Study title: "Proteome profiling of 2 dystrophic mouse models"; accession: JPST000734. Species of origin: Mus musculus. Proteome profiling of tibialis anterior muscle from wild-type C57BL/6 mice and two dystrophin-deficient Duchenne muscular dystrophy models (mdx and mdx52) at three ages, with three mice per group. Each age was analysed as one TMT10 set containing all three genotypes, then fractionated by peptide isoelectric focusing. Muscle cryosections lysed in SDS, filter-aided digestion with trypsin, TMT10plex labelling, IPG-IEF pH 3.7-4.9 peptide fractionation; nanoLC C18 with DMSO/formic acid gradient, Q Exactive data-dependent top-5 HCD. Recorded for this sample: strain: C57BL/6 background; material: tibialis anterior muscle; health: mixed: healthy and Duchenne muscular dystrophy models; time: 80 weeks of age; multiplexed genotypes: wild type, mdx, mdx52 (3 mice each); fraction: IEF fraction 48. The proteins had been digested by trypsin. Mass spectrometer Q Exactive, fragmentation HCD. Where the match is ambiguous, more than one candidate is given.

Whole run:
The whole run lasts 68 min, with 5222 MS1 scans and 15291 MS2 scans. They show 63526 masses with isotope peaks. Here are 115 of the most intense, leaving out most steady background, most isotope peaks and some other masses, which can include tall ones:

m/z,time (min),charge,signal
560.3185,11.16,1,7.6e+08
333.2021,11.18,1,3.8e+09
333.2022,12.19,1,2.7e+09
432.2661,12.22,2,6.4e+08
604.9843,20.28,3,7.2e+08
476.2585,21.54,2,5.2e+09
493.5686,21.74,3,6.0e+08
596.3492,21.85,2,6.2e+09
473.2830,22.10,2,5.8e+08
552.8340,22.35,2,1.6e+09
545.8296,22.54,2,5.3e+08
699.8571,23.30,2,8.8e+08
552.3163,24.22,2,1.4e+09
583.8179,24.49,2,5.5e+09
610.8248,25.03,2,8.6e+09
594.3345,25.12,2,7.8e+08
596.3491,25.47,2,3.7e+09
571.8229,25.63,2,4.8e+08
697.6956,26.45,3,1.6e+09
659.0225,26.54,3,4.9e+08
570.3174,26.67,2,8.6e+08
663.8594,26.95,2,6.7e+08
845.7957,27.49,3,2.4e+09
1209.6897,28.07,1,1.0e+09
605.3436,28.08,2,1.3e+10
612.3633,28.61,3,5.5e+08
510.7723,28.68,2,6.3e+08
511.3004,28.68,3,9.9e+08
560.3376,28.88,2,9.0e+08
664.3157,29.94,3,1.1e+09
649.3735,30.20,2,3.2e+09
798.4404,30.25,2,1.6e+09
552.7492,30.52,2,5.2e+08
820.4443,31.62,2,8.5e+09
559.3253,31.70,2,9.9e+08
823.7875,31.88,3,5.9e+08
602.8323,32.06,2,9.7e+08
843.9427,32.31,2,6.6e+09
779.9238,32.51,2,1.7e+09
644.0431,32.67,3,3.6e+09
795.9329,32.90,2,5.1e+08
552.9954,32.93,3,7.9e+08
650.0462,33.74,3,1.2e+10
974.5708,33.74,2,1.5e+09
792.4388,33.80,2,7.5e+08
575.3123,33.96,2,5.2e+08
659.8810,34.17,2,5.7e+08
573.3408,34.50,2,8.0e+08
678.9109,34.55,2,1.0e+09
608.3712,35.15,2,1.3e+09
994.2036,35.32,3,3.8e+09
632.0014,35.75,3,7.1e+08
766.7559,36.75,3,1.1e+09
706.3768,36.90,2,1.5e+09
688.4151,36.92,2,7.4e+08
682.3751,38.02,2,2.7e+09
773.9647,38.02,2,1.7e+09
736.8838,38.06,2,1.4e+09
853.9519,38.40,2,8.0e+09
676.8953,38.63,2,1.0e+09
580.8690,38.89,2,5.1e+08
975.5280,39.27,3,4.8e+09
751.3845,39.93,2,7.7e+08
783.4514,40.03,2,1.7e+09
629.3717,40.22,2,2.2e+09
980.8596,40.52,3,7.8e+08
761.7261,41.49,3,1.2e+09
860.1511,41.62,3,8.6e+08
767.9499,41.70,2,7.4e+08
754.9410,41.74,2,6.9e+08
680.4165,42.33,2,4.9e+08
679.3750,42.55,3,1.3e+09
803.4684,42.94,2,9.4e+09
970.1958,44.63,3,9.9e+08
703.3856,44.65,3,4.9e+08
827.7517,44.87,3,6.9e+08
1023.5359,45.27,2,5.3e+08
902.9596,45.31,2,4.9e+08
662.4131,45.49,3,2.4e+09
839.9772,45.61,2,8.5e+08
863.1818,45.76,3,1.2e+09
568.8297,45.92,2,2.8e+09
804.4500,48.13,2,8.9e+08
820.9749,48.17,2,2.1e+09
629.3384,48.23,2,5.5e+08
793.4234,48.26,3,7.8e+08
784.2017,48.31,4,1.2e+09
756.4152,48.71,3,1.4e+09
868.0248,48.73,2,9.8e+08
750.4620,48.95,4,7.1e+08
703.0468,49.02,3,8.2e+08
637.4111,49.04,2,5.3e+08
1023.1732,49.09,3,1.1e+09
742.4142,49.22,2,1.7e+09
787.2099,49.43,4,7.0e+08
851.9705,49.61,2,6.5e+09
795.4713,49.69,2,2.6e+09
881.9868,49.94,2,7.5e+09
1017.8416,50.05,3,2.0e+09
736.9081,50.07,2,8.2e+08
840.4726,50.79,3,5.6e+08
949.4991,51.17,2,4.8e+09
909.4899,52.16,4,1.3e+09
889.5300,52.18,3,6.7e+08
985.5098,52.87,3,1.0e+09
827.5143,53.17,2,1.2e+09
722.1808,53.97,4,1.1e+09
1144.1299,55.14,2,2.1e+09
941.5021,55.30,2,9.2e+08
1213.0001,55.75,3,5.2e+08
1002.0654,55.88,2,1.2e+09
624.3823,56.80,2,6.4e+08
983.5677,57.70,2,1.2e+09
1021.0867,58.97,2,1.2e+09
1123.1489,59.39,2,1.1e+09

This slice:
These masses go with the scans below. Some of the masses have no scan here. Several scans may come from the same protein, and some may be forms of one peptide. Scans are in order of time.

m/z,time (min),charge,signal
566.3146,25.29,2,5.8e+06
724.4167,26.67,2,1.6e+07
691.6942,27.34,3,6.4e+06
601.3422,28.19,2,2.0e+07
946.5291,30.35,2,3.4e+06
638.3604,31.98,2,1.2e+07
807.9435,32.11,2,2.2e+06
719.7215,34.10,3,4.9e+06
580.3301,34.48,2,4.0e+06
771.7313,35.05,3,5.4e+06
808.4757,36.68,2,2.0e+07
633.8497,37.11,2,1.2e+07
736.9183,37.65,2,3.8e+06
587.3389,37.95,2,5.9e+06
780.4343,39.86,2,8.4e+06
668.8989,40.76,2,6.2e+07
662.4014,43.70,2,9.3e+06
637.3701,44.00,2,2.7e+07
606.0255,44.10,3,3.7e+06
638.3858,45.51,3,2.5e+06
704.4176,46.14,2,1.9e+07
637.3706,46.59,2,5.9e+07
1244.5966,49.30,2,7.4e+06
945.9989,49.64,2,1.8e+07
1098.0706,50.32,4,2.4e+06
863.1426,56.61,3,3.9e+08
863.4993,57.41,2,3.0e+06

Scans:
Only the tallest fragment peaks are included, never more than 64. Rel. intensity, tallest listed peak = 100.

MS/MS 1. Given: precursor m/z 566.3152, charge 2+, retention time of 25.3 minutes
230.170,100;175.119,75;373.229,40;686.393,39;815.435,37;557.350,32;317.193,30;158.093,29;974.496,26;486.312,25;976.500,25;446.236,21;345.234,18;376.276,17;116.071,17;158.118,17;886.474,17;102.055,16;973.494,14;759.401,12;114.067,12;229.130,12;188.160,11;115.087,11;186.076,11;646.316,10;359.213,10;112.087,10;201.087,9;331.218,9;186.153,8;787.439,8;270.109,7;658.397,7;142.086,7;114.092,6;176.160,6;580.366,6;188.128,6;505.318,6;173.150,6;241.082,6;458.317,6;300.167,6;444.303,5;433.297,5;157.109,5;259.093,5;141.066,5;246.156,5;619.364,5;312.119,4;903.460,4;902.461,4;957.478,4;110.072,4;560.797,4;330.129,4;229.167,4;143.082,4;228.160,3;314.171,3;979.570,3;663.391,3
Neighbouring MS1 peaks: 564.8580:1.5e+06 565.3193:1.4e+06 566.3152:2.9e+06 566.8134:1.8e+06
Assigned peaks:
175.12 y1 +R
246.16 y2 +A
317.19 y3 +A
446.24 y4 +E
646.32 y6 +AE
759.40 y7 +L
373.23 b1 +[+229.1629]-E[+14.0157]
486.31 b2 +L
557.35 b3 +A
686.39 b4 +E
815.44 b5 +E
886.47 b6 +A
157.11 y1-18
158.09 y1-17
229.13 y2-17
300.17 y3-17
345.23 a1
458.32 a2
658.40 a4
787.44 a5
115.09 int. AA-28
143.08 int. AA
201.09 int. AE
241.08 int. EE-18
259.09 int. EE
312.12 int. AEE-18
314.17 int. LAE
330.13 int. AEE
102.06 E immonium
112.09 R-17 immonium
230.17 tag ion
Call: [+229.1629]-E[+14.0157]LAEEAAR [fairly confident, 90%]
From: Plectin (Plec, Q9QXS1)

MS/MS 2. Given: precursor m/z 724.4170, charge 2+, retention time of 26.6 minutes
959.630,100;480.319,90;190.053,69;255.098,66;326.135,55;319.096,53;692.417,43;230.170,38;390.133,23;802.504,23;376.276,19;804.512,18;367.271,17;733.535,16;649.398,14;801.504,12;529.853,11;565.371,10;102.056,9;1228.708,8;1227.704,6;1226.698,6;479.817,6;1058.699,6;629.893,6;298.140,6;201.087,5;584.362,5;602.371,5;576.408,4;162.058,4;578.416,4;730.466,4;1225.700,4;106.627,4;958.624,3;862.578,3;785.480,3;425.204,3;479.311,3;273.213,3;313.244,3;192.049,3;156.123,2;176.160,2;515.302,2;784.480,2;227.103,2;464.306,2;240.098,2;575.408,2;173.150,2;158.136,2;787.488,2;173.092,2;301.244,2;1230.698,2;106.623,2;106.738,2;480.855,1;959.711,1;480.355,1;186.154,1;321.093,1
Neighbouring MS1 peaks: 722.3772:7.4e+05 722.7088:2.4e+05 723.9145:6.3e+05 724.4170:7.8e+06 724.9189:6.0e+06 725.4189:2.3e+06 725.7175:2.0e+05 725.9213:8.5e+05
Assigned peaks:
376.28 y1 +K[+229.1629]
733.54 y2 +K[+229.1629]
862.58 y3 +E
959.63 y4 +P
480.32 y4(2+)
1058.70 y5 +V
529.85 y5(2+)
565.37 y6(2+) +A
629.89 y7(2+) +E
190.05 b1 +[+42.0106]-M[+15.9949]
319.10 b2 +E
390.13 b3 +A
255.10 b2-64
326.14 b3-64
425.20 b4-64
162.06 a1
692.42 p-64(2+)
173.09 int. EA-28
201.09 int. EA
227.10 int. PE
584.36 int. PEK[+229.1629]
102.06 E immonium
230.17 tag ion
Call: [+42.0106]-M[+15.9949]EAVPEK[+229.1629]K[+229.1629] [confident, 99%]
From: Large ribosomal subunit protein uL30 (Rpl7, P14148)

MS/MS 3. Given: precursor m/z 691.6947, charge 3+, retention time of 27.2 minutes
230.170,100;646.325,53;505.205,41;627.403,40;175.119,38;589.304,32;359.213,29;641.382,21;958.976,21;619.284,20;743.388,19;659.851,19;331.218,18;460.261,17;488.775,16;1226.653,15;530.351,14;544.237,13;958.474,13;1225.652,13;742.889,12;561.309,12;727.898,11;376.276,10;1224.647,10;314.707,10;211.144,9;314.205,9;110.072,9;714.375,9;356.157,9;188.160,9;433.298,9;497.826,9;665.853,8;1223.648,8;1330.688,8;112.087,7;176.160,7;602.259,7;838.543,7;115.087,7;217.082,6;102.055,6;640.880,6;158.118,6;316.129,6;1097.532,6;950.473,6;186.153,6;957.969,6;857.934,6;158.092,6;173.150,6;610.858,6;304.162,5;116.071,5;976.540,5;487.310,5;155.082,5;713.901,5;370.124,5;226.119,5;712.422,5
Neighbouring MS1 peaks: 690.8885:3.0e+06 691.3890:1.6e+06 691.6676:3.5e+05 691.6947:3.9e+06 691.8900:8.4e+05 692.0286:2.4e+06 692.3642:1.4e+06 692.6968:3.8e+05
Assigned peaks:
175.12 y1 +R
304.16 y2 +E
619.28 y4 +PW[+31.9898]
976.54 y5 +K[+229.1629]
488.78 y5(2+)
1330.69 y9
665.85 y9(2+)
714.38 y10(2+) +P
742.89 y11(2+) +G
857.93 y13(2+) +TE
359.21 b1 +[+229.1629]-E
460.26 b2 +T
589.30 b3 +E
646.33 b4 +G
1097.53 b9
727.90 b10(2+) +K[+229.1629]
158.09 y1-17
505.21 y3-17
602.26 y4-17
950.47 b8-18
331.22 a1
561.31 a3
155.08 int. GP
226.12 int. PGA
316.13 int. PW[+31.9898]
487.31 int. EK[+229.1629]
712.42 int. PGAEK[+229.1629]
102.06 E immonium
112.09 R-17 immonium
230.17 tag ion
743.39 y11(2+)+i
Call: [+229.1629]-ETEGPPGAEK[+229.1629]PW[+31.9898]ER [fairly confident, 90%]
From: Uncharacterized protein C4orf54 homolog (E0CYV9)

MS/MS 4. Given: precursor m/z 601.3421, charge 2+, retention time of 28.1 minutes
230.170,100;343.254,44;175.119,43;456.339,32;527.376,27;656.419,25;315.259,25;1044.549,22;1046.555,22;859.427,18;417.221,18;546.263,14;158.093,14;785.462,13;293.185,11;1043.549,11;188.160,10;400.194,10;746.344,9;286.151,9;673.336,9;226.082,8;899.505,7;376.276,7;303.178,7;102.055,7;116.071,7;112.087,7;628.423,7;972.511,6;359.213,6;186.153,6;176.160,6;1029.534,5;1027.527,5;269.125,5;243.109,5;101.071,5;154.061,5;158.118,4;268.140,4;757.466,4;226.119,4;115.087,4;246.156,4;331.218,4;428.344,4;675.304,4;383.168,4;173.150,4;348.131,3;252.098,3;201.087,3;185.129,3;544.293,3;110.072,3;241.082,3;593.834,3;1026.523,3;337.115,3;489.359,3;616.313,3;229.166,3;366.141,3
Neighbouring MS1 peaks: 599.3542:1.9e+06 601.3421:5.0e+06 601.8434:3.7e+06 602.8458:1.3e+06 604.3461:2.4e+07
Assigned peaks:
175.12 y1 +R
303.18 y2 +Q
417.22 y3 +N
546.26 y4 +E
675.30 y5 +E
746.34 y6 +A
859.43 y7 +L
343.25 b1 +[+229.1629]-L
456.34 b2 +L
527.38 b3 +A
656.42 b4 +E
785.46 b5 +E
899.51 b6 +N
158.09 y1-17
286.15 y2-17
400.19 y3-17
315.26 a1
428.34 a2
628.42 a4
757.47 a5
185.13 int. LA
201.09 int. AE
243.11 int. NQ
101.07 Q immonium
102.06 E immonium
112.09 R-17 immonium
230.17 tag ion
Call: [+229.1629]-LLAEENQR [confident, 99%]
From: Plectin (Plec, Q9QXS1)

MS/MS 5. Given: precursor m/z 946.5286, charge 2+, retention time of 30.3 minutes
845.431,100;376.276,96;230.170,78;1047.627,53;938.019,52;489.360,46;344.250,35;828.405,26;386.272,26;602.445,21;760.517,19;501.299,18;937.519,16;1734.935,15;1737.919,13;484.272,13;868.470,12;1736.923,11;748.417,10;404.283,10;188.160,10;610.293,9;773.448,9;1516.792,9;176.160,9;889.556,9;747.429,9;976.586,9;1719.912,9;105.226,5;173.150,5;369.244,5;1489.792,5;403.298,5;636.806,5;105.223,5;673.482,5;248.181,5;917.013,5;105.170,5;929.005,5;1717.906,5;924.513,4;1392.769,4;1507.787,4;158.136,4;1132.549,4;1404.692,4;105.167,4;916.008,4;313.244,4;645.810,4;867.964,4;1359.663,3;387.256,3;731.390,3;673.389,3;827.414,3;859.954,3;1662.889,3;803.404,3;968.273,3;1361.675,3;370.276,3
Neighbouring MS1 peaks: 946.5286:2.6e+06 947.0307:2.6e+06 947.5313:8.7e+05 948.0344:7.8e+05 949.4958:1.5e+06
Assigned peaks:
376.28 y1 +K[+229.1629]
489.36 y2 +L
602.45 y3 +L
673.48 y4 +A
760.52 y5 +S
889.56 y6 +E
976.59 y7 +S
1047.63 y8 +A
386.27 b1 +[+229.1629]-R
501.30 b2 +D
673.39 b4 +TA
845.43 b6 +GD
1132.55 b9 +ASE
610.29 b10(2+) +S
645.81 b11(2+) +A
1516.79 b13 +LL
484.27 b2-17
828.41 b6-17
636.81 b11-18(2+)
937.52 p-18(2+)
938.02 p-17(2+)
230.17 tag ion
Call: [+229.1629]-RDTAGDASESALLK[+229.1629] [confident, 99%]
From: Sodium/potassium-transporting ATPase subunit alpha-2 (Atp1a2, Q6PIE5)

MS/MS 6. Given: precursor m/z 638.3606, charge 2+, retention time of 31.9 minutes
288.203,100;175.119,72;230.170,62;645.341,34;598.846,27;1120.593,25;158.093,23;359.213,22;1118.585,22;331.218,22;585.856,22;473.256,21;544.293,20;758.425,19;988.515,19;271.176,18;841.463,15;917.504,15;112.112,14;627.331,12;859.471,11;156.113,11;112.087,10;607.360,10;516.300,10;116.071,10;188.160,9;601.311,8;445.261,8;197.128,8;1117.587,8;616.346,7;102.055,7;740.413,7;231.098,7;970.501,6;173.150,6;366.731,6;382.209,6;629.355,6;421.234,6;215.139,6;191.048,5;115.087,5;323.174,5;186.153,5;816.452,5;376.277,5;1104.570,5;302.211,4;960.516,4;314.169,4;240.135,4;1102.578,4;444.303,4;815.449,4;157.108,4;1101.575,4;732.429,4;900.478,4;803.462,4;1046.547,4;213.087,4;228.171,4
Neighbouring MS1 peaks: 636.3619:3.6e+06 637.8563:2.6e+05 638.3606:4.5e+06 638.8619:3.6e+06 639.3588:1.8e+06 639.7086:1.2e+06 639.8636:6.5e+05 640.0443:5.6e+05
Assigned peaks:
175.12 y1 +R
288.20 y2 +L
732.43 y6
803.46 y7 +A
917.50 y8 +N
359.21 b1 +[+229.1629]-E
473.26 b2 +N
544.29 b3 +A
645.34 b4 +T
758.43 b5 +L
859.47 b6 +T
988.52 b7 +E
157.11 y1-18
158.09 y1-17
271.18 y2-17
900.48 y8-17
627.33 b4-18
740.41 b5-18
841.46 b6-18
970.50 b7-18
331.22 a1
445.26 a2
516.30 a3
960.52 a7
629.36 p-18(2+)
197.13 int. TL-18
213.09 int. TE-18
215.14 int. TL
231.10 int. TE
102.06 E immonium
112.09 R-17 immonium
230.17 tag ion
Call: [+229.1629]-ENATLTELR [confident, 99%]
From: Tropomodulin-4 (Tmod4, Q9JLH8)

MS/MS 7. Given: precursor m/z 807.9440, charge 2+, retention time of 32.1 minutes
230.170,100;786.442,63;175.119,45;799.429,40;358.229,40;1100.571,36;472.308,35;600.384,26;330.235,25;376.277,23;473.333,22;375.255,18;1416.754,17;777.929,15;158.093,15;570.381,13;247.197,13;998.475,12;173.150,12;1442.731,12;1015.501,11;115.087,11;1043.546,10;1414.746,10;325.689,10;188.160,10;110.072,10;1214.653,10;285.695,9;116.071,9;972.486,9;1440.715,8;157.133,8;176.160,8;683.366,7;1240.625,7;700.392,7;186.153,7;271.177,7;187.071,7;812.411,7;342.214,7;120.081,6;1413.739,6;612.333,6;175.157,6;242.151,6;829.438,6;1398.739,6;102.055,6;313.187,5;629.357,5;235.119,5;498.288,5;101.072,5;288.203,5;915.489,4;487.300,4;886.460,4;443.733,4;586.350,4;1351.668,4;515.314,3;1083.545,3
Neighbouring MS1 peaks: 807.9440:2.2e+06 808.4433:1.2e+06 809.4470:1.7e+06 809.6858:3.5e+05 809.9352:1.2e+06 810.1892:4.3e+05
Assigned peaks:
175.12 y1 +R
288.20 y2 +L
487.30 y4 +QA
600.38 y5 +L
786.44 y7 +GE
915.49 y8 +E
1043.55 y10 +GA
1100.57 y11 +G
358.23 b1 +[+229.1629]-Q
515.31 b2 +R[+0.9840]
629.36 b4 +GG
700.39 b5 +A
829.44 b6 +E
886.46 b7 +G
443.73 b7(2+)
1015.50 b8 +E
158.09 y1-17
271.18 y2-17
342.21 y3-17
1083.55 y11-17
1240.63 y12-17
498.29 b2-17
612.33 b4-17
683.37 b5-17
812.41 b6-17
998.48 b8-17
330.24 a1
799.43 p-17(2+)
187.07 int. EG
242.15 int. LQ
313.19 int. LQA
101.07 Q immonium
102.06 E immonium
230.17 tag ion
Call: [+229.1629]-QR[+0.9840]GGAEGELQALR [leaning, 75%]; else [+229.1629]-Q[+0.9840]RGGAEGELQALR [doubtful, 10%]
Same sequence; the site is what is uncertain.
From: Plectin (Plec, Q9QXS1)

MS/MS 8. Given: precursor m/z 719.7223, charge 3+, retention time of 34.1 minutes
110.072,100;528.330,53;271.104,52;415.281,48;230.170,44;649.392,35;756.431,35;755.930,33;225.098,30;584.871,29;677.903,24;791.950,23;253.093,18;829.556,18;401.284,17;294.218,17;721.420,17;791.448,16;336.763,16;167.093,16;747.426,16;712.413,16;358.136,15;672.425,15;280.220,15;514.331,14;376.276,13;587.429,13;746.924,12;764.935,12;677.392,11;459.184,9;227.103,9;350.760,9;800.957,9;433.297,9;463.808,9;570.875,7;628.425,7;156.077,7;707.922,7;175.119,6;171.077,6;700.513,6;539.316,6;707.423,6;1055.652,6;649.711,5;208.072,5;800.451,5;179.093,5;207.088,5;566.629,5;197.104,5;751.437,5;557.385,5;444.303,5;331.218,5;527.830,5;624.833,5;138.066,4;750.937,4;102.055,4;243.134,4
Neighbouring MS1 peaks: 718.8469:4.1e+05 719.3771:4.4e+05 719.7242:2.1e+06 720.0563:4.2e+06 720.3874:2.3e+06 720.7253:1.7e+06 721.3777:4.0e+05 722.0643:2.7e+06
Assigned peaks:
271.10 y2 +HD
358.14 y3 +S
459.18 y4 +T
587.43 b1 +[+229.1629]-K[+229.1629]
294.22 b1(2+)
700.51 b2 +I
350.76 b2(2+)
829.56 b3 +E
415.28 b3(2+)
463.81 b4(2+) +P
1055.65 b5 +E
528.33 b5(2+)
584.87 b6(2+) +L
649.39 b7(2+) +E
677.90 b8(2+) +G
721.42 b9(2+) +S
764.94 b10(2+) +S
800.45 b11(2+) +A
253.09 y2-18
712.41 b9-18(2+)
755.93 b10-18(2+)
791.45 b11-18(2+)
197.10 int. SH-28
207.09 int. SH-18
225.10 int. SH
227.10 int. EP
243.13 int. IE
102.06 E immonium
110.07 H immonium
230.17 tag ion
756.43 b10-18(2+)+i
791.95 b11-18(2+)+i
800.96 b11(2+)+i
Call: [+229.1629]-K[+229.1629]IEPELEGSSAVTSHD [confident, 99%]
From: Glucose-6-phosphate isomerase (Gpi, P06745)

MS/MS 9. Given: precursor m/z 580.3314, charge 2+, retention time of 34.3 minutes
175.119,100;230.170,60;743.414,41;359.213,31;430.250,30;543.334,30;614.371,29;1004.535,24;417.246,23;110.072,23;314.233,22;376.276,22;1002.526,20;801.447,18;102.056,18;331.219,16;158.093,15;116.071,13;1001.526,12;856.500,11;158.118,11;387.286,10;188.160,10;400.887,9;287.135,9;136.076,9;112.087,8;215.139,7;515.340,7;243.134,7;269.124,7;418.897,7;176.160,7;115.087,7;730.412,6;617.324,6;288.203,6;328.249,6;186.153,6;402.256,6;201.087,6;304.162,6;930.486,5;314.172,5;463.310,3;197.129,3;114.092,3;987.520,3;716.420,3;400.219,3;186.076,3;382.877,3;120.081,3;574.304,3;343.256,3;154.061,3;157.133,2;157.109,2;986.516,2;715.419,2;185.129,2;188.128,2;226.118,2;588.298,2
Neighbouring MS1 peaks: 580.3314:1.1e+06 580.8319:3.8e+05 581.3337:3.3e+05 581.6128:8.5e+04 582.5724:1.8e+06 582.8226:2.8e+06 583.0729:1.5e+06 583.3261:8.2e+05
Assigned peaks:
175.12 y1 +R
304.16 y2 +E
417.25 y3 +L
617.32 y5 +AE
730.41 y6 +I
801.45 y7 +A
359.21 b1 +[+229.1629]-E
430.25 b2 +A
543.33 b3 +I
614.37 b4 +A
743.41 b5 +E
856.50 b6 +L
157.11 y1-18
158.09 y1-17
287.14 y2-17
400.22 y3-17
331.22 a1
402.26 a2
515.34 a3
715.42 a5
157.13 int. AI-28
185.13 int. AI
201.09 int. AE
215.14 int. EL-28
243.13 int. EL
314.17 int. IAE
102.06 E immonium
112.09 R-17 immonium
230.17 tag ion
Call: [+229.1629]-EAIAELER [confident, 99%]
From: Plectin (Plec, Q9QXS1)

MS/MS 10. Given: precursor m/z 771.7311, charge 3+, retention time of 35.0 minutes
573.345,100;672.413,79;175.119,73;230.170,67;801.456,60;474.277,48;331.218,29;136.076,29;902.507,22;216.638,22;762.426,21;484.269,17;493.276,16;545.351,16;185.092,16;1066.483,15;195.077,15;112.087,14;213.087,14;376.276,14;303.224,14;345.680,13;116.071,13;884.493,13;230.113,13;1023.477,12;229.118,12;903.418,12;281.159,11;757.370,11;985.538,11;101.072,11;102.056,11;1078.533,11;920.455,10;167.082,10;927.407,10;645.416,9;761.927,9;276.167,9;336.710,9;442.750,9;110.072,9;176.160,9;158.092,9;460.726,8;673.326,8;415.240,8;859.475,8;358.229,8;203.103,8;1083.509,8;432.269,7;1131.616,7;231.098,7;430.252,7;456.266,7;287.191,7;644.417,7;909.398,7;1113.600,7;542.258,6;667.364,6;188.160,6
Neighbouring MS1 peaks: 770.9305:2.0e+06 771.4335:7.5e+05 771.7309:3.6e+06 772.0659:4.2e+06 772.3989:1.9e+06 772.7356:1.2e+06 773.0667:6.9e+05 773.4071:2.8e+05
Assigned peaks:
175.12 y1 +R
432.27 y3 +TR
216.64 y3(2+)
281.16 y4(2+) +E
345.68 y5(2+) +E
460.73 y7(2+) +TE
1083.51 y8 +Y
542.26 y8(2+)
331.22 b1 +[+229.1629]-T
474.28 b2 +E[+14.0157]
573.35 b3 +V
672.41 b4 +V
801.46 b5 +E
902.51 b6 +T
1131.62 b8 +TQ
158.09 y1-17
415.24 y3-17
673.33 y5-17
903.42 y7-17
1066.48 y8-17
456.27 b2-18
884.49 b6-18
985.54 b7-18
1113.60 b8-18
303.22 a1
545.35 a3
644.42 a4
185.09 int. TT-18
203.10 int. TT
213.09 int. ET-18
229.12 int. VE
230.11 int. TQ
231.10 int. ET
101.07 Q immonium
102.06 E immonium
112.09 R-17 immonium
136.08 Y immonium
230.17 tag ion
Call: [+229.1629]-TE[+14.0157]VVETTQVYTEEETRR [fairly confident, 85%]
From: Plectin (Plec, Q9QXS1)

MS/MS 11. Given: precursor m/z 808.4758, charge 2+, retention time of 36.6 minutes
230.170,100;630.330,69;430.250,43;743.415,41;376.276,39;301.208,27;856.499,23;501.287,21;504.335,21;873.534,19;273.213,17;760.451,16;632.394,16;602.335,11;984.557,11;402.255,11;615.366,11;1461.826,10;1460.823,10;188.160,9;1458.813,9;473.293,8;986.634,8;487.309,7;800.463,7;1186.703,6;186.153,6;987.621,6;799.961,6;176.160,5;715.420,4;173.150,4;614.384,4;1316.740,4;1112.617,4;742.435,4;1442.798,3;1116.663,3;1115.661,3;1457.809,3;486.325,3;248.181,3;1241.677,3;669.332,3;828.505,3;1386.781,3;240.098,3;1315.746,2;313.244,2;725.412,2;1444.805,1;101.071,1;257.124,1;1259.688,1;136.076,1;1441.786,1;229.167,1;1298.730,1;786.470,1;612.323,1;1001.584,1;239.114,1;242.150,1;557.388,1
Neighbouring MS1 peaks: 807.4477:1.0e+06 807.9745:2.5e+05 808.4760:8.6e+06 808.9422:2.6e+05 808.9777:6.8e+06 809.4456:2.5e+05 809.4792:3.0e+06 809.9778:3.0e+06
Assigned peaks:
376.28 y1 +K[+229.1629]
504.34 y2 +Q
632.39 y3 +Q
760.45 y4 +Q
873.53 y5 +L
1115.66 y7 +EL
1186.70 y8 +A
1315.75 y9 +E
301.21 b1 +[+229.1629]-A
430.25 b2 +E
501.29 b3 +A
630.33 b4 +E
743.42 b5 +L
856.50 b6 +L
984.56 b7 +Q
1112.62 b8 +Q
486.33 y2-18
487.31 y2-17
614.38 y3-18
615.37 y3-17
612.32 b4-18
273.21 a1
402.26 a2
473.29 a3
602.34 a4
715.42 a5
828.51 a6
799.96 p-17(2+)
242.15 int. LQ
257.12 int. QQ
101.07 Q immonium
230.17 tag ion
800.46 p-17(2+)+i
1116.66 y7+i
1316.74 y9+i
Call: [+229.1629]-AEAELLQQQK[+229.1629] [confident, 99%]
From: Plectin (Plec, Q9QXS1)

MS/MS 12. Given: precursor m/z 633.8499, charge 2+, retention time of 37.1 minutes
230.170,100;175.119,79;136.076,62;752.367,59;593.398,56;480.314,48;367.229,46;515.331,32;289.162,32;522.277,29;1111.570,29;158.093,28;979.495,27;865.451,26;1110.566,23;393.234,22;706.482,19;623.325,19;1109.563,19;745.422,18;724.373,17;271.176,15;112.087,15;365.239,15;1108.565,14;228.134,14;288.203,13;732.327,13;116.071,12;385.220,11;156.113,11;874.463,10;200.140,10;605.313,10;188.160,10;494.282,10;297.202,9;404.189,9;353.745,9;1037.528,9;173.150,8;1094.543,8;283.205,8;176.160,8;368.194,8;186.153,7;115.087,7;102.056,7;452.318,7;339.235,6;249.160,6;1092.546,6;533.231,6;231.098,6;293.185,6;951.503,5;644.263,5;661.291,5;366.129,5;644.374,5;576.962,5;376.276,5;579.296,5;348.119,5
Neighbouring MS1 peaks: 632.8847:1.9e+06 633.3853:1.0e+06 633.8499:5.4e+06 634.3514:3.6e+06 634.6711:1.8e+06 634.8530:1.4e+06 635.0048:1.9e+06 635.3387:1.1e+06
Assigned peaks:
175.12 y1 +R
288.20 y2 +L
515.33 y4 +LN
644.37 y5 +E
745.42 y6 +T
874.46 y7 +E
393.23 b1 +[+229.1629]-Y
522.28 b2 +E
623.33 b3 +T
752.37 b4 +E
865.45 b5 +L
979.50 b6 +N
158.09 y1-17
271.18 y2-17
385.22 y3-17
605.31 b3-18
365.24 a1
494.28 a2
724.37 a4
951.50 a6
200.14 int. LN-28
228.13 int. LN
231.10 int. ET
102.06 E immonium
112.09 R-17 immonium
136.08 Y immonium
230.17 tag ion
Call: [+229.1629]-YETELNLR [confident, 99%]
From: Keratin, type I cytoskeletal 14 (KRT14, P02533, Homo sapiens) (or a close relative), a common contaminant
Further peaks fit a co-eluting peptide: [+229.1629]-HILIYSDVAQEDGGR [z=3] - y3 289.16, y4 404.19, b2 480.31, y5 533.23, b3 593.40, y6 661.29, b4 706.48, y7 732.33

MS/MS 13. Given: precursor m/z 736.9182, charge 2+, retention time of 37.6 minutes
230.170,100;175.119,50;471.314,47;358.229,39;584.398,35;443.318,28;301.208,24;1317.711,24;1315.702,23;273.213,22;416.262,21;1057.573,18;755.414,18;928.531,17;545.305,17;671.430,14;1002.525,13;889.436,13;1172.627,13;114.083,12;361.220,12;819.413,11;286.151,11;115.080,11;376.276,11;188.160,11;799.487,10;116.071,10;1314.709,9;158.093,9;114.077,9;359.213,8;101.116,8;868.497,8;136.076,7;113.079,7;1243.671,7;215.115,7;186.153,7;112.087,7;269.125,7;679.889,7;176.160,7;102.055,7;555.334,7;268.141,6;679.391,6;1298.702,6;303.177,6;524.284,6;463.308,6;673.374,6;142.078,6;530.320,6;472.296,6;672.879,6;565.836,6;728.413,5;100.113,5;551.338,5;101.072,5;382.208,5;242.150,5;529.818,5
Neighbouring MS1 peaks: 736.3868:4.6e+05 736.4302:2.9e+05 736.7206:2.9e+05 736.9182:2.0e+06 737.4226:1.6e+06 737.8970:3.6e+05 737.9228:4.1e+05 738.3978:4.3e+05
Assigned peaks:
175.12 y1 +R
303.18 y2 +Q
416.26 y3 +L
545.31 y4 +E
889.44 y7 +SQE
1002.53 y8 +L
1172.63 y10 +GI
301.21 b1 +[+229.1629]-A
358.23 b2 +G
471.31 b3 +I
584.40 b4 +L
671.43 b5 +S
799.49 b6 +Q
928.53 b7 +E
1057.57 b8 +E
158.09 y1-17
286.15 y2-17
273.21 a1
443.32 a3
242.15 int. LQ
101.07 Q immonium
102.06 E immonium
112.09 R-17 immonium
230.17 tag ion
Call: [+229.1629]-AGILSQEELQR [confident, 99%]
From: Plectin (Plec, Q9QXS1)

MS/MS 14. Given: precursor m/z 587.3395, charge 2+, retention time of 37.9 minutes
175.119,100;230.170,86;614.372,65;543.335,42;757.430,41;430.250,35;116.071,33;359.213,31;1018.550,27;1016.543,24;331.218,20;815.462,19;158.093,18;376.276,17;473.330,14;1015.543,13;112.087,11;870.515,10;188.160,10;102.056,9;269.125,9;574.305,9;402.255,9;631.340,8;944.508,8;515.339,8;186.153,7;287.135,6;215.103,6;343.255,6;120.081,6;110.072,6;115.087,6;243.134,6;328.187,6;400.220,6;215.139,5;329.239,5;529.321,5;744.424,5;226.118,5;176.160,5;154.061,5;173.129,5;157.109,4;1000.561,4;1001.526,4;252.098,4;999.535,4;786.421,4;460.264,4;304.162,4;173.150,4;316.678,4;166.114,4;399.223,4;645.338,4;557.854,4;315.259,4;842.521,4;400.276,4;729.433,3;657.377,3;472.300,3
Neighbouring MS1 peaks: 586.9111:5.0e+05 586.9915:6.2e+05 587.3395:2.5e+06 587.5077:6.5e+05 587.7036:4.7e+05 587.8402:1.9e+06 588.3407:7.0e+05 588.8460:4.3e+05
Compared with scan 9, this peptide measures about 14.02 Da heavier. Shared peaks include scan 9's b1, b2, b3, b4, y1 and y2. Moved by the same mass: scan 9's b5 to 757.43, b6 to 870.52, y5 to 631.34, y6 to 744.42, y7 to 815.46.
Assigned peaks:
175.12 y1 +R
304.16 y2 +E
631.34 y5 +AE[+14.0157]L
744.42 y6 +I
815.46 y7 +A
359.21 b1 +[+229.1629]-E
430.25 b2 +A
543.34 b3 +I
614.37 b4 +A
757.43 b5 +E[+14.0157]
870.52 b6 +L
157.11 y1-18
158.09 y1-17
287.14 y2-17
400.22 y3-17
331.22 a1
402.26 a2
515.34 a3
729.43 a5
842.52 a6
215.10 int. AE[+14.0157]
215.14 int. LE-28
243.13 int. LE
328.19 int. IAE[+14.0157]
399.22 int. AIAE[+14.0157]
102.06 E immonium
112.09 R-17 immonium
230.17 tag ion
Call: [+229.1629]-EAIAE[+14.0157]LER [fairly confident, 90%]
From: Plectin (Plec, Q9QXS1)

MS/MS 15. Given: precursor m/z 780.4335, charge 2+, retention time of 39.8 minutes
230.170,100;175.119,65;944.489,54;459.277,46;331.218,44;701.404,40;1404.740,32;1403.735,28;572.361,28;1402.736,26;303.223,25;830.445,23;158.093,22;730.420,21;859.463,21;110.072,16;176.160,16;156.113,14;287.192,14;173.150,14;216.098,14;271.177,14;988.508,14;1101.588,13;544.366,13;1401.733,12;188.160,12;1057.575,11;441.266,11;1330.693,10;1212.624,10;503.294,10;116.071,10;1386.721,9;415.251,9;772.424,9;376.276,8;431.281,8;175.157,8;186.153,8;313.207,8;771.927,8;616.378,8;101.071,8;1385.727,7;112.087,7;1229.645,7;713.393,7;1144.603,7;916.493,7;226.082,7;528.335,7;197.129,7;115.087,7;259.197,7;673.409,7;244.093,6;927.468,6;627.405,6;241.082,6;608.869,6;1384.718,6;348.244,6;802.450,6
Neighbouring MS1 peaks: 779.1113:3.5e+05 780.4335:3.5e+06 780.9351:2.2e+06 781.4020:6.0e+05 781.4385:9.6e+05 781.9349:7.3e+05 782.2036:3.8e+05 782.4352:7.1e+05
Assigned peaks:
175.12 y1 +R
503.29 y4 +SQL
616.38 y5 +I
730.42 y6 +N
859.46 y7 +E
988.51 y8 +E
1101.59 y9 +L
1229.65 y10 +Q
331.22 b1 +[+229.1629]-T
459.28 b2 +Q
572.36 b3 +L
701.40 b4 +E
830.45 b5 +E
944.49 b6 +N
1057.58 b7 +I
1144.60 b8 +S
158.09 y1-17
271.18 y2-17
713.39 y6-17
1212.62 y10-17
441.27 b2-18
927.47 b6-17
303.22 a1
431.28 a2
544.37 a3
673.41 a4
802.45 a5
916.49 a6
771.93 p-17(2+)
216.10 int. SQ
226.08 int. EN-18
244.09 int. EN
101.07 Q immonium
112.09 R-17 immonium
230.17 tag ion
772.42 p-17(2+)+i
Call: [+229.1629]-TQLEENISQLR [confident, 99%]
From: MICOS complex subunit Mic26 (Apoo, Q9DCZ4)

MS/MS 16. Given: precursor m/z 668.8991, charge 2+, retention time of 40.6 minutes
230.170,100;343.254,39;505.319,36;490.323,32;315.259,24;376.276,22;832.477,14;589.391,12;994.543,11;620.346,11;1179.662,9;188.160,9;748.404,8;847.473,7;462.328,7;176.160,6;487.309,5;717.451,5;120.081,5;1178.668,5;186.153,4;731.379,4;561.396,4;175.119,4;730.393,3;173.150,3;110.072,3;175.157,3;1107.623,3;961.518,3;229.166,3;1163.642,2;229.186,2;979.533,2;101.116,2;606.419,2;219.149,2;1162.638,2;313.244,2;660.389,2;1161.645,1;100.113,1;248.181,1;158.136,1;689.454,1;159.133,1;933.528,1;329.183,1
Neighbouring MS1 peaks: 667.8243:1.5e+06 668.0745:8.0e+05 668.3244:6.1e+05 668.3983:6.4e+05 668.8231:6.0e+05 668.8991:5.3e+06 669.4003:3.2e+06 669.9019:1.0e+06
Assigned peaks:
376.28 y1 +K[+229.1629]
505.32 y2 +E
620.35 y3 +D
748.40 y4 +Q
847.47 y5 +V
994.54 y6 +F
343.25 b1 +[+229.1629]-L
490.32 b2 +F
589.39 b3 +V
717.45 b4 +Q
832.48 b5 +D
961.52 b6 +E
487.31 y2-18
730.39 y4-18
731.38 y4-17
315.26 a1
462.33 a2
561.40 a3
689.45 a4
933.53 a6
660.39 p-17(2+)
120.08 F immonium
230.17 tag ion
Call: [+229.1629]-LFVQDEK[+229.1629] [confident, 99%]
From: Dipeptidyl peptidase 3 (Dpp3, Q99KK7)

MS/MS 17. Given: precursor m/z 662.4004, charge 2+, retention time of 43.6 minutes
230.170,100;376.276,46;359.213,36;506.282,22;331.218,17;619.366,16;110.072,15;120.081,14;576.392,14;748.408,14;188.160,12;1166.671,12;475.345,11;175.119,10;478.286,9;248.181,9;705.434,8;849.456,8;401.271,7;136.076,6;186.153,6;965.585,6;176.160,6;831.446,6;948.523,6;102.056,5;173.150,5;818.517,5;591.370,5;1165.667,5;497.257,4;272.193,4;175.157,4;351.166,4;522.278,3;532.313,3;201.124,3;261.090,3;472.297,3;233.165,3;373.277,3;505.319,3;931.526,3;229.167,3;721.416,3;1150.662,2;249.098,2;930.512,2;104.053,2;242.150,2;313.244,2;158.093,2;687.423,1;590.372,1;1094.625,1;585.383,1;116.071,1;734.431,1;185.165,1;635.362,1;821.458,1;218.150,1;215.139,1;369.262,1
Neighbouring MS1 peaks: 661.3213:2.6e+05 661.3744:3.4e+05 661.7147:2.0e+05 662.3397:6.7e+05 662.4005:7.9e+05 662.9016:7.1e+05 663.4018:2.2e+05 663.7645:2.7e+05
Assigned peaks:
376.28 y1 +K[+229.1629]
475.35 y2 +V
576.39 y3 +T
705.43 y4 +E
818.52 y5 +L
965.59 y6 +F
359.21 b1 +[+229.1629]-E
506.28 b2 +F
619.37 b3 +L
748.41 b4 +E
849.46 b5 +T
948.52 b6 +V
687.42 y4-18
831.45 b5-18
930.51 b6-18
331.22 a1
478.29 a2
591.37 a3
821.46 a5
201.12 int. TV
102.06 E immonium
120.08 F immonium
230.17 tag ion
Call: [+229.1629]-EFLETVK[+229.1629] [confident, 99%]
From: Core histone macro-H2A.2 (Macroh2a2, Q8CCK0)

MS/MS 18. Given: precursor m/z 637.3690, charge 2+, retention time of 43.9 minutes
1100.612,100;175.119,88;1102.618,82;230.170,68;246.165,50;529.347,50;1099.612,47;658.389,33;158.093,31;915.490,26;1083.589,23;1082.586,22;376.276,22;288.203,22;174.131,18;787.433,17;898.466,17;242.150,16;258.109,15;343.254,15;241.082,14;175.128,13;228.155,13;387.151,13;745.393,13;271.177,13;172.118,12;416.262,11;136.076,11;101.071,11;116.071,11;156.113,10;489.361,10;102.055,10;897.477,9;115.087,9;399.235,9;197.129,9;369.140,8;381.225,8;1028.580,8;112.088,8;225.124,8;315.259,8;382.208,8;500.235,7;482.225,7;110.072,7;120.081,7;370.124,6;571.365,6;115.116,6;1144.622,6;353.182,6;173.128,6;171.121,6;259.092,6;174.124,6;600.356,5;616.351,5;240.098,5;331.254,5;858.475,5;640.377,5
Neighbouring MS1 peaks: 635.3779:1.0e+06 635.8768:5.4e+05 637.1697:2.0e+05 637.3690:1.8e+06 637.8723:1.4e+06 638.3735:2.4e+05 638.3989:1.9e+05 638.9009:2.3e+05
Assigned peaks: none
Call: unknown

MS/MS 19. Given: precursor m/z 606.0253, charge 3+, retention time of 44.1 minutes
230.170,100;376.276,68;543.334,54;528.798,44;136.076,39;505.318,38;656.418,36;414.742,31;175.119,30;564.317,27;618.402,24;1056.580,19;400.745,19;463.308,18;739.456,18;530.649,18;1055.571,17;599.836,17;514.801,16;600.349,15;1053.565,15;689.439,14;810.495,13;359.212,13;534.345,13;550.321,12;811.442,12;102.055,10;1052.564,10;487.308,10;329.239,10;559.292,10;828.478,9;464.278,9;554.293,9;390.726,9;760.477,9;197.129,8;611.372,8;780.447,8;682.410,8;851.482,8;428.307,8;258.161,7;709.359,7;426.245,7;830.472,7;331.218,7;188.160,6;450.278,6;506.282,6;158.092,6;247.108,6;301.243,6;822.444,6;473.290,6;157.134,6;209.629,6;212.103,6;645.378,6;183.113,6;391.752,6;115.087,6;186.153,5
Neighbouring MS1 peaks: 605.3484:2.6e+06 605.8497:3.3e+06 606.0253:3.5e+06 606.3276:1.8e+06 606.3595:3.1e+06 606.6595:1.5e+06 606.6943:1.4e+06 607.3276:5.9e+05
Assigned peaks:
376.28 y1 +K[+229.1629]
505.32 y2 +E
618.40 y3 +L
689.44 y4 +A
760.48 y5 +A
359.21 b1 +[+229.1629]-E
258.16 b2(2+) +R
828.48 b5 +LAE
414.74 b5(2+)
464.28 b6(2+) +V
1056.58 b7 +E
528.80 b7(2+)
564.32 b8(2+) +A
599.84 b9(2+) +A
487.31 y2-18
611.37 b3-17
682.41 b4-17
331.22 a1
600.35 p-17(3+)
102.06 E immonium
230.17 tag ion
Call: [+229.1629]-ERLAEVEAALEK[+229.1629] [confident, 99%]
From: Plectin (Plec, Q9QXS1)

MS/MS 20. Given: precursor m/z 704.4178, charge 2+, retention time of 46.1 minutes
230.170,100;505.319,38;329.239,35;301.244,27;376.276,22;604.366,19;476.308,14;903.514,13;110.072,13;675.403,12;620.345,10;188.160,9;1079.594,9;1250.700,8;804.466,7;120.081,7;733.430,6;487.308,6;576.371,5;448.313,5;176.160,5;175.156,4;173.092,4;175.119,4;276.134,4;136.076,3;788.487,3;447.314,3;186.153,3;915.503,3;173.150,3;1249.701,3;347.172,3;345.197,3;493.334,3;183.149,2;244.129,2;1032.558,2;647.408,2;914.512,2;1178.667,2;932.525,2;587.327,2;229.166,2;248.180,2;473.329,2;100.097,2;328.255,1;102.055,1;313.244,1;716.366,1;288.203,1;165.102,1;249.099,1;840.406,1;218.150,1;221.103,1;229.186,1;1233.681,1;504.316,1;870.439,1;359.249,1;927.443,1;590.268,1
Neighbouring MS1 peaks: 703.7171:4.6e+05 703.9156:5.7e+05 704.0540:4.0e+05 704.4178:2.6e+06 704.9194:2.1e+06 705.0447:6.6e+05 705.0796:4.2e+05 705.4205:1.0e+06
Assigned peaks:
376.28 y1 +K[+229.1629]
505.32 y2 +E
620.35 y3 +D
733.43 y4 +L
804.47 y5 +A
932.53 y6 +Q
1079.59 y7 +F
329.24 b1 +[+229.1629]-V
476.31 b2 +F
604.37 b3 +Q
675.40 b4 +A
788.49 b5 +L
903.51 b6 +D
1032.56 b7 +E
359.25 y1-17
487.31 y2-18
914.51 y6-18
915.50 y6-17
301.24 a1
448.31 a2
576.37 a3
647.41 a4
276.13 int. FQ
347.17 int. FQA
102.06 E immonium
120.08 F immonium
230.17 tag ion
Call: [+229.1629]-VFQALDEK[+229.1629] [confident, 99%]
From: Complement C5 (C5, P06684)

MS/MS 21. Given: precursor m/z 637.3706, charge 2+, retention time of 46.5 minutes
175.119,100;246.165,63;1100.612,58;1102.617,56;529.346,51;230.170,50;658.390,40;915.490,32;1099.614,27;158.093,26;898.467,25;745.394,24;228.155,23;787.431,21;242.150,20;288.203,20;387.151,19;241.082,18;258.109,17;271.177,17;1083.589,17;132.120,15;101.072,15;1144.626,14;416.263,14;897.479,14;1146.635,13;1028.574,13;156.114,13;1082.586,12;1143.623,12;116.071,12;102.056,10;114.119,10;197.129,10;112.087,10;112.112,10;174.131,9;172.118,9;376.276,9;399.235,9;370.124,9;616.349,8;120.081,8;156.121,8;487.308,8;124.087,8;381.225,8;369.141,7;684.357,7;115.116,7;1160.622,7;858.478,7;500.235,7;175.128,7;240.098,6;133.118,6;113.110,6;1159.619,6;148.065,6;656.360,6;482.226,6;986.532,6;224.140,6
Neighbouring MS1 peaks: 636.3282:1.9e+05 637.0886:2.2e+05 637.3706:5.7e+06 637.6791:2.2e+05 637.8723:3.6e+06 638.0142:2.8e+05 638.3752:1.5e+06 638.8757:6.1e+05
Assigned peaks: none
Call: no confident match

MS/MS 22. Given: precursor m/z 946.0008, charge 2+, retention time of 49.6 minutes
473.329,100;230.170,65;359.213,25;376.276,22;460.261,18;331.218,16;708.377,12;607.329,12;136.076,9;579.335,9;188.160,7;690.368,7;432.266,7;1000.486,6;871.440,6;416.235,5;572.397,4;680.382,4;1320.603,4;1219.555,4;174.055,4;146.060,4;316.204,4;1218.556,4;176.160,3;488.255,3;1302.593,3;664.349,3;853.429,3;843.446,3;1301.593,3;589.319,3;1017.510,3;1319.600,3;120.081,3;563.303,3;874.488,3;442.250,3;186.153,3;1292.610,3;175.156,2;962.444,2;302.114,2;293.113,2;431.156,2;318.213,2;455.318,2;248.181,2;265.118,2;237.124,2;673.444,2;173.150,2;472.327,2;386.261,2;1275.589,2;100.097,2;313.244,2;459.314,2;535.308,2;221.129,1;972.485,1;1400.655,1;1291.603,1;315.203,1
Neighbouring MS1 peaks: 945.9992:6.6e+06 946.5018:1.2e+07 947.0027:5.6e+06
Assigned peaks:
376.28 y1 +K[+229.1629]
473.33 y2 +P
572.40 y3 +V
673.44 y4 +T
359.21 b1 +[+229.1629]-E
460.26 b2 +T
607.33 b3 +F
708.38 b4 +T
871.44 b5 +Y
1000.49 b6 +E
1218.56 b7 +W[+31.9898]
1319.60 b8 +T
455.32 y2-18
874.49 y5-17
442.25 b2-18
589.32 b3-18
690.37 b4-18
853.43 b5-18
1301.59 b8-18
1400.66 b9-18
331.22 a1
432.27 a2
579.34 a3
680.38 a4
843.45 a5
972.49 a6
1291.60 a8
237.12 int. TY-28
265.12 int. TY
293.11 int. YE
120.08 F immonium
136.08 Y immonium
230.17 tag ion
1219.56 b7+i
1302.59 b8-18+i
1320.60 b8+i
Call: [+229.1629]-ETFTYEW[+31.9898]TVPK[+229.1629] [fairly confident, 90%]
From: Ceruloplasmin (Cp, Q61147)

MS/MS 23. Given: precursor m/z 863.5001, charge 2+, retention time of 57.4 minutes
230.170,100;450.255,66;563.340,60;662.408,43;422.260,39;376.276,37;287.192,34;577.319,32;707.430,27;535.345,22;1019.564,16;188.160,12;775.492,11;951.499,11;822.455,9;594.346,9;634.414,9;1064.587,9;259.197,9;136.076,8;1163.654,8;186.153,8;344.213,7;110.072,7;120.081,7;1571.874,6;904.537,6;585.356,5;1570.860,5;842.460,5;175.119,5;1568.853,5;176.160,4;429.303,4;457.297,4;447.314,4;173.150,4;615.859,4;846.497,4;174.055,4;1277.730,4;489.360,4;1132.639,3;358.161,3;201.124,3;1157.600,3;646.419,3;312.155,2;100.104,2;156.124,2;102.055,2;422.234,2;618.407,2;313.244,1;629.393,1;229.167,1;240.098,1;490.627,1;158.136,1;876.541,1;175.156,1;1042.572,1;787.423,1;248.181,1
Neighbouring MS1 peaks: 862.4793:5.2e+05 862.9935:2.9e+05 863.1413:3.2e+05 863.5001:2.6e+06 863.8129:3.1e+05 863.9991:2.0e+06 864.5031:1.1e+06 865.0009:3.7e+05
Assigned peaks:
376.28 y1 +K[+229.1629]
594.35 y2 +W[+31.9898]
707.43 y3 +L
822.46 y4 +D
951.50 y5 +E
1064.59 y6 +I
1163.65 y7 +V
287.19 b1 +[+229.1629]-G
450.26 b2 +Y
563.34 b3 +I
662.41 b4 +V
775.49 b5 +I
904.54 b6 +E
1019.56 b7 +D
1132.64 b8 +L
577.32 y2-17
259.20 a1
422.26 a2
535.35 a3
634.41 a4
876.54 a6
358.16 int. IED
102.06 E immonium
136.08 Y immonium
230.17 tag ion
Call: [+229.1629]-GYIVIEDLW[+31.9898]K[+229.1629] [fairly confident, 90%]
From: MICOS complex subunit Mic26 (Apoo, Q9DCZ4)

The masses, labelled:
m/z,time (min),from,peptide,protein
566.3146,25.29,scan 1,[+229.1629]-E[+14.0157]LAEEAAR,Plec
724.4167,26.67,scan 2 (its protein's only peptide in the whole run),[+42.0106]-M[+15.9949]EAVPEK[+229.1629]K[+229.1629],Rpl7 (rests on one peptide)
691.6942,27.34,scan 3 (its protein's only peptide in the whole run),[+229.1629]-ETEGPPGAEK[+229.1629]PW[+31.9898]ER,Uncharacterized protein C4orf54 homolog (E0CYV9) (rests on one peptide)
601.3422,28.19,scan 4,[+229.1629]-LLAEENQR,Plec
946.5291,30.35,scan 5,[+229.1629]-RDTAGDASESALLK[+229.1629],Atp1a2
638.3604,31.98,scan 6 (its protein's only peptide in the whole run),[+229.1629]-ENATLTELR,Tmod4 (rests on one peptide)
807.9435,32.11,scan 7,[+229.1629]-QR[+0.9840]GGAEGELQALR (site uncertain),Plec
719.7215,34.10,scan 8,[+229.1629]-K[+229.1629]IEPELEGSSAVTSHD,Gpi
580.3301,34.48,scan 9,[+229.1629]-EAIAELER,Plec
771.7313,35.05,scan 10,[+229.1629]-TE[+14.0157]VVETTQVYTEEETRR,Plec
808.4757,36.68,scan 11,[+229.1629]-AEAELLQQQK[+229.1629],Plec
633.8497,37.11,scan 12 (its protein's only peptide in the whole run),[+229.1629]-YETELNLR,"KRT14 of Homo sapiens (or a close relative), a contaminant (rests on one peptide)"
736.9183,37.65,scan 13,[+229.1629]-AGILSQEELQR,Plec
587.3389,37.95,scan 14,[+229.1629]-EAIAE[+14.0157]LER,Plec
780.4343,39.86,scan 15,[+229.1629]-TQLEENISQLR,Apoo
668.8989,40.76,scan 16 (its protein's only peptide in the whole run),[+229.1629]-LFVQDEK[+229.1629],Dpp3 (rests on one peptide)
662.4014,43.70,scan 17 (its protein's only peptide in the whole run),[+229.1629]-EFLETVK[+229.1629],Macroh2a2 (rests on one peptide)
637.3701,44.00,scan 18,unlabelled,-
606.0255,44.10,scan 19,[+229.1629]-ERLAEVEAALEK[+229.1629],Plec
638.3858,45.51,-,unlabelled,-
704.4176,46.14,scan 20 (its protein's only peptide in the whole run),[+229.1629]-VFQALDEK[+229.1629],C5 (rests on one peptide)
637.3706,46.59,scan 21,unlabelled,-
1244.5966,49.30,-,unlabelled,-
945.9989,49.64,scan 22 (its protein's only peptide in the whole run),[+229.1629]-ETFTYEW[+31.9898]TVPK[+229.1629],Cp (rests on one peptide)
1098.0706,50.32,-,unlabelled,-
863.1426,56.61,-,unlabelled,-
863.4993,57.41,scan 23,[+229.1629]-GYIVIEDLW[+31.9898]K[+229.1629],Apoo

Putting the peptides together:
- Scans 1, 4, 7, 9, 10, 11, 13, 14 and 19: 8 peptides of Plectin (Plec, Q9QXS1). These scans cover residues 1505-1516, 1612-1624, 1943-1950, 2472-2481, 2595-2602, 2731-2738, 2805-2815 and 3693-3709 of its 4691 residues.
- Scans 15 and 23: 2 peptides of MICOS complex subunit Mic26 (Apoo, Q9DCZ4). These scans cover residues 58-68 and 173-182 of its 198 residues.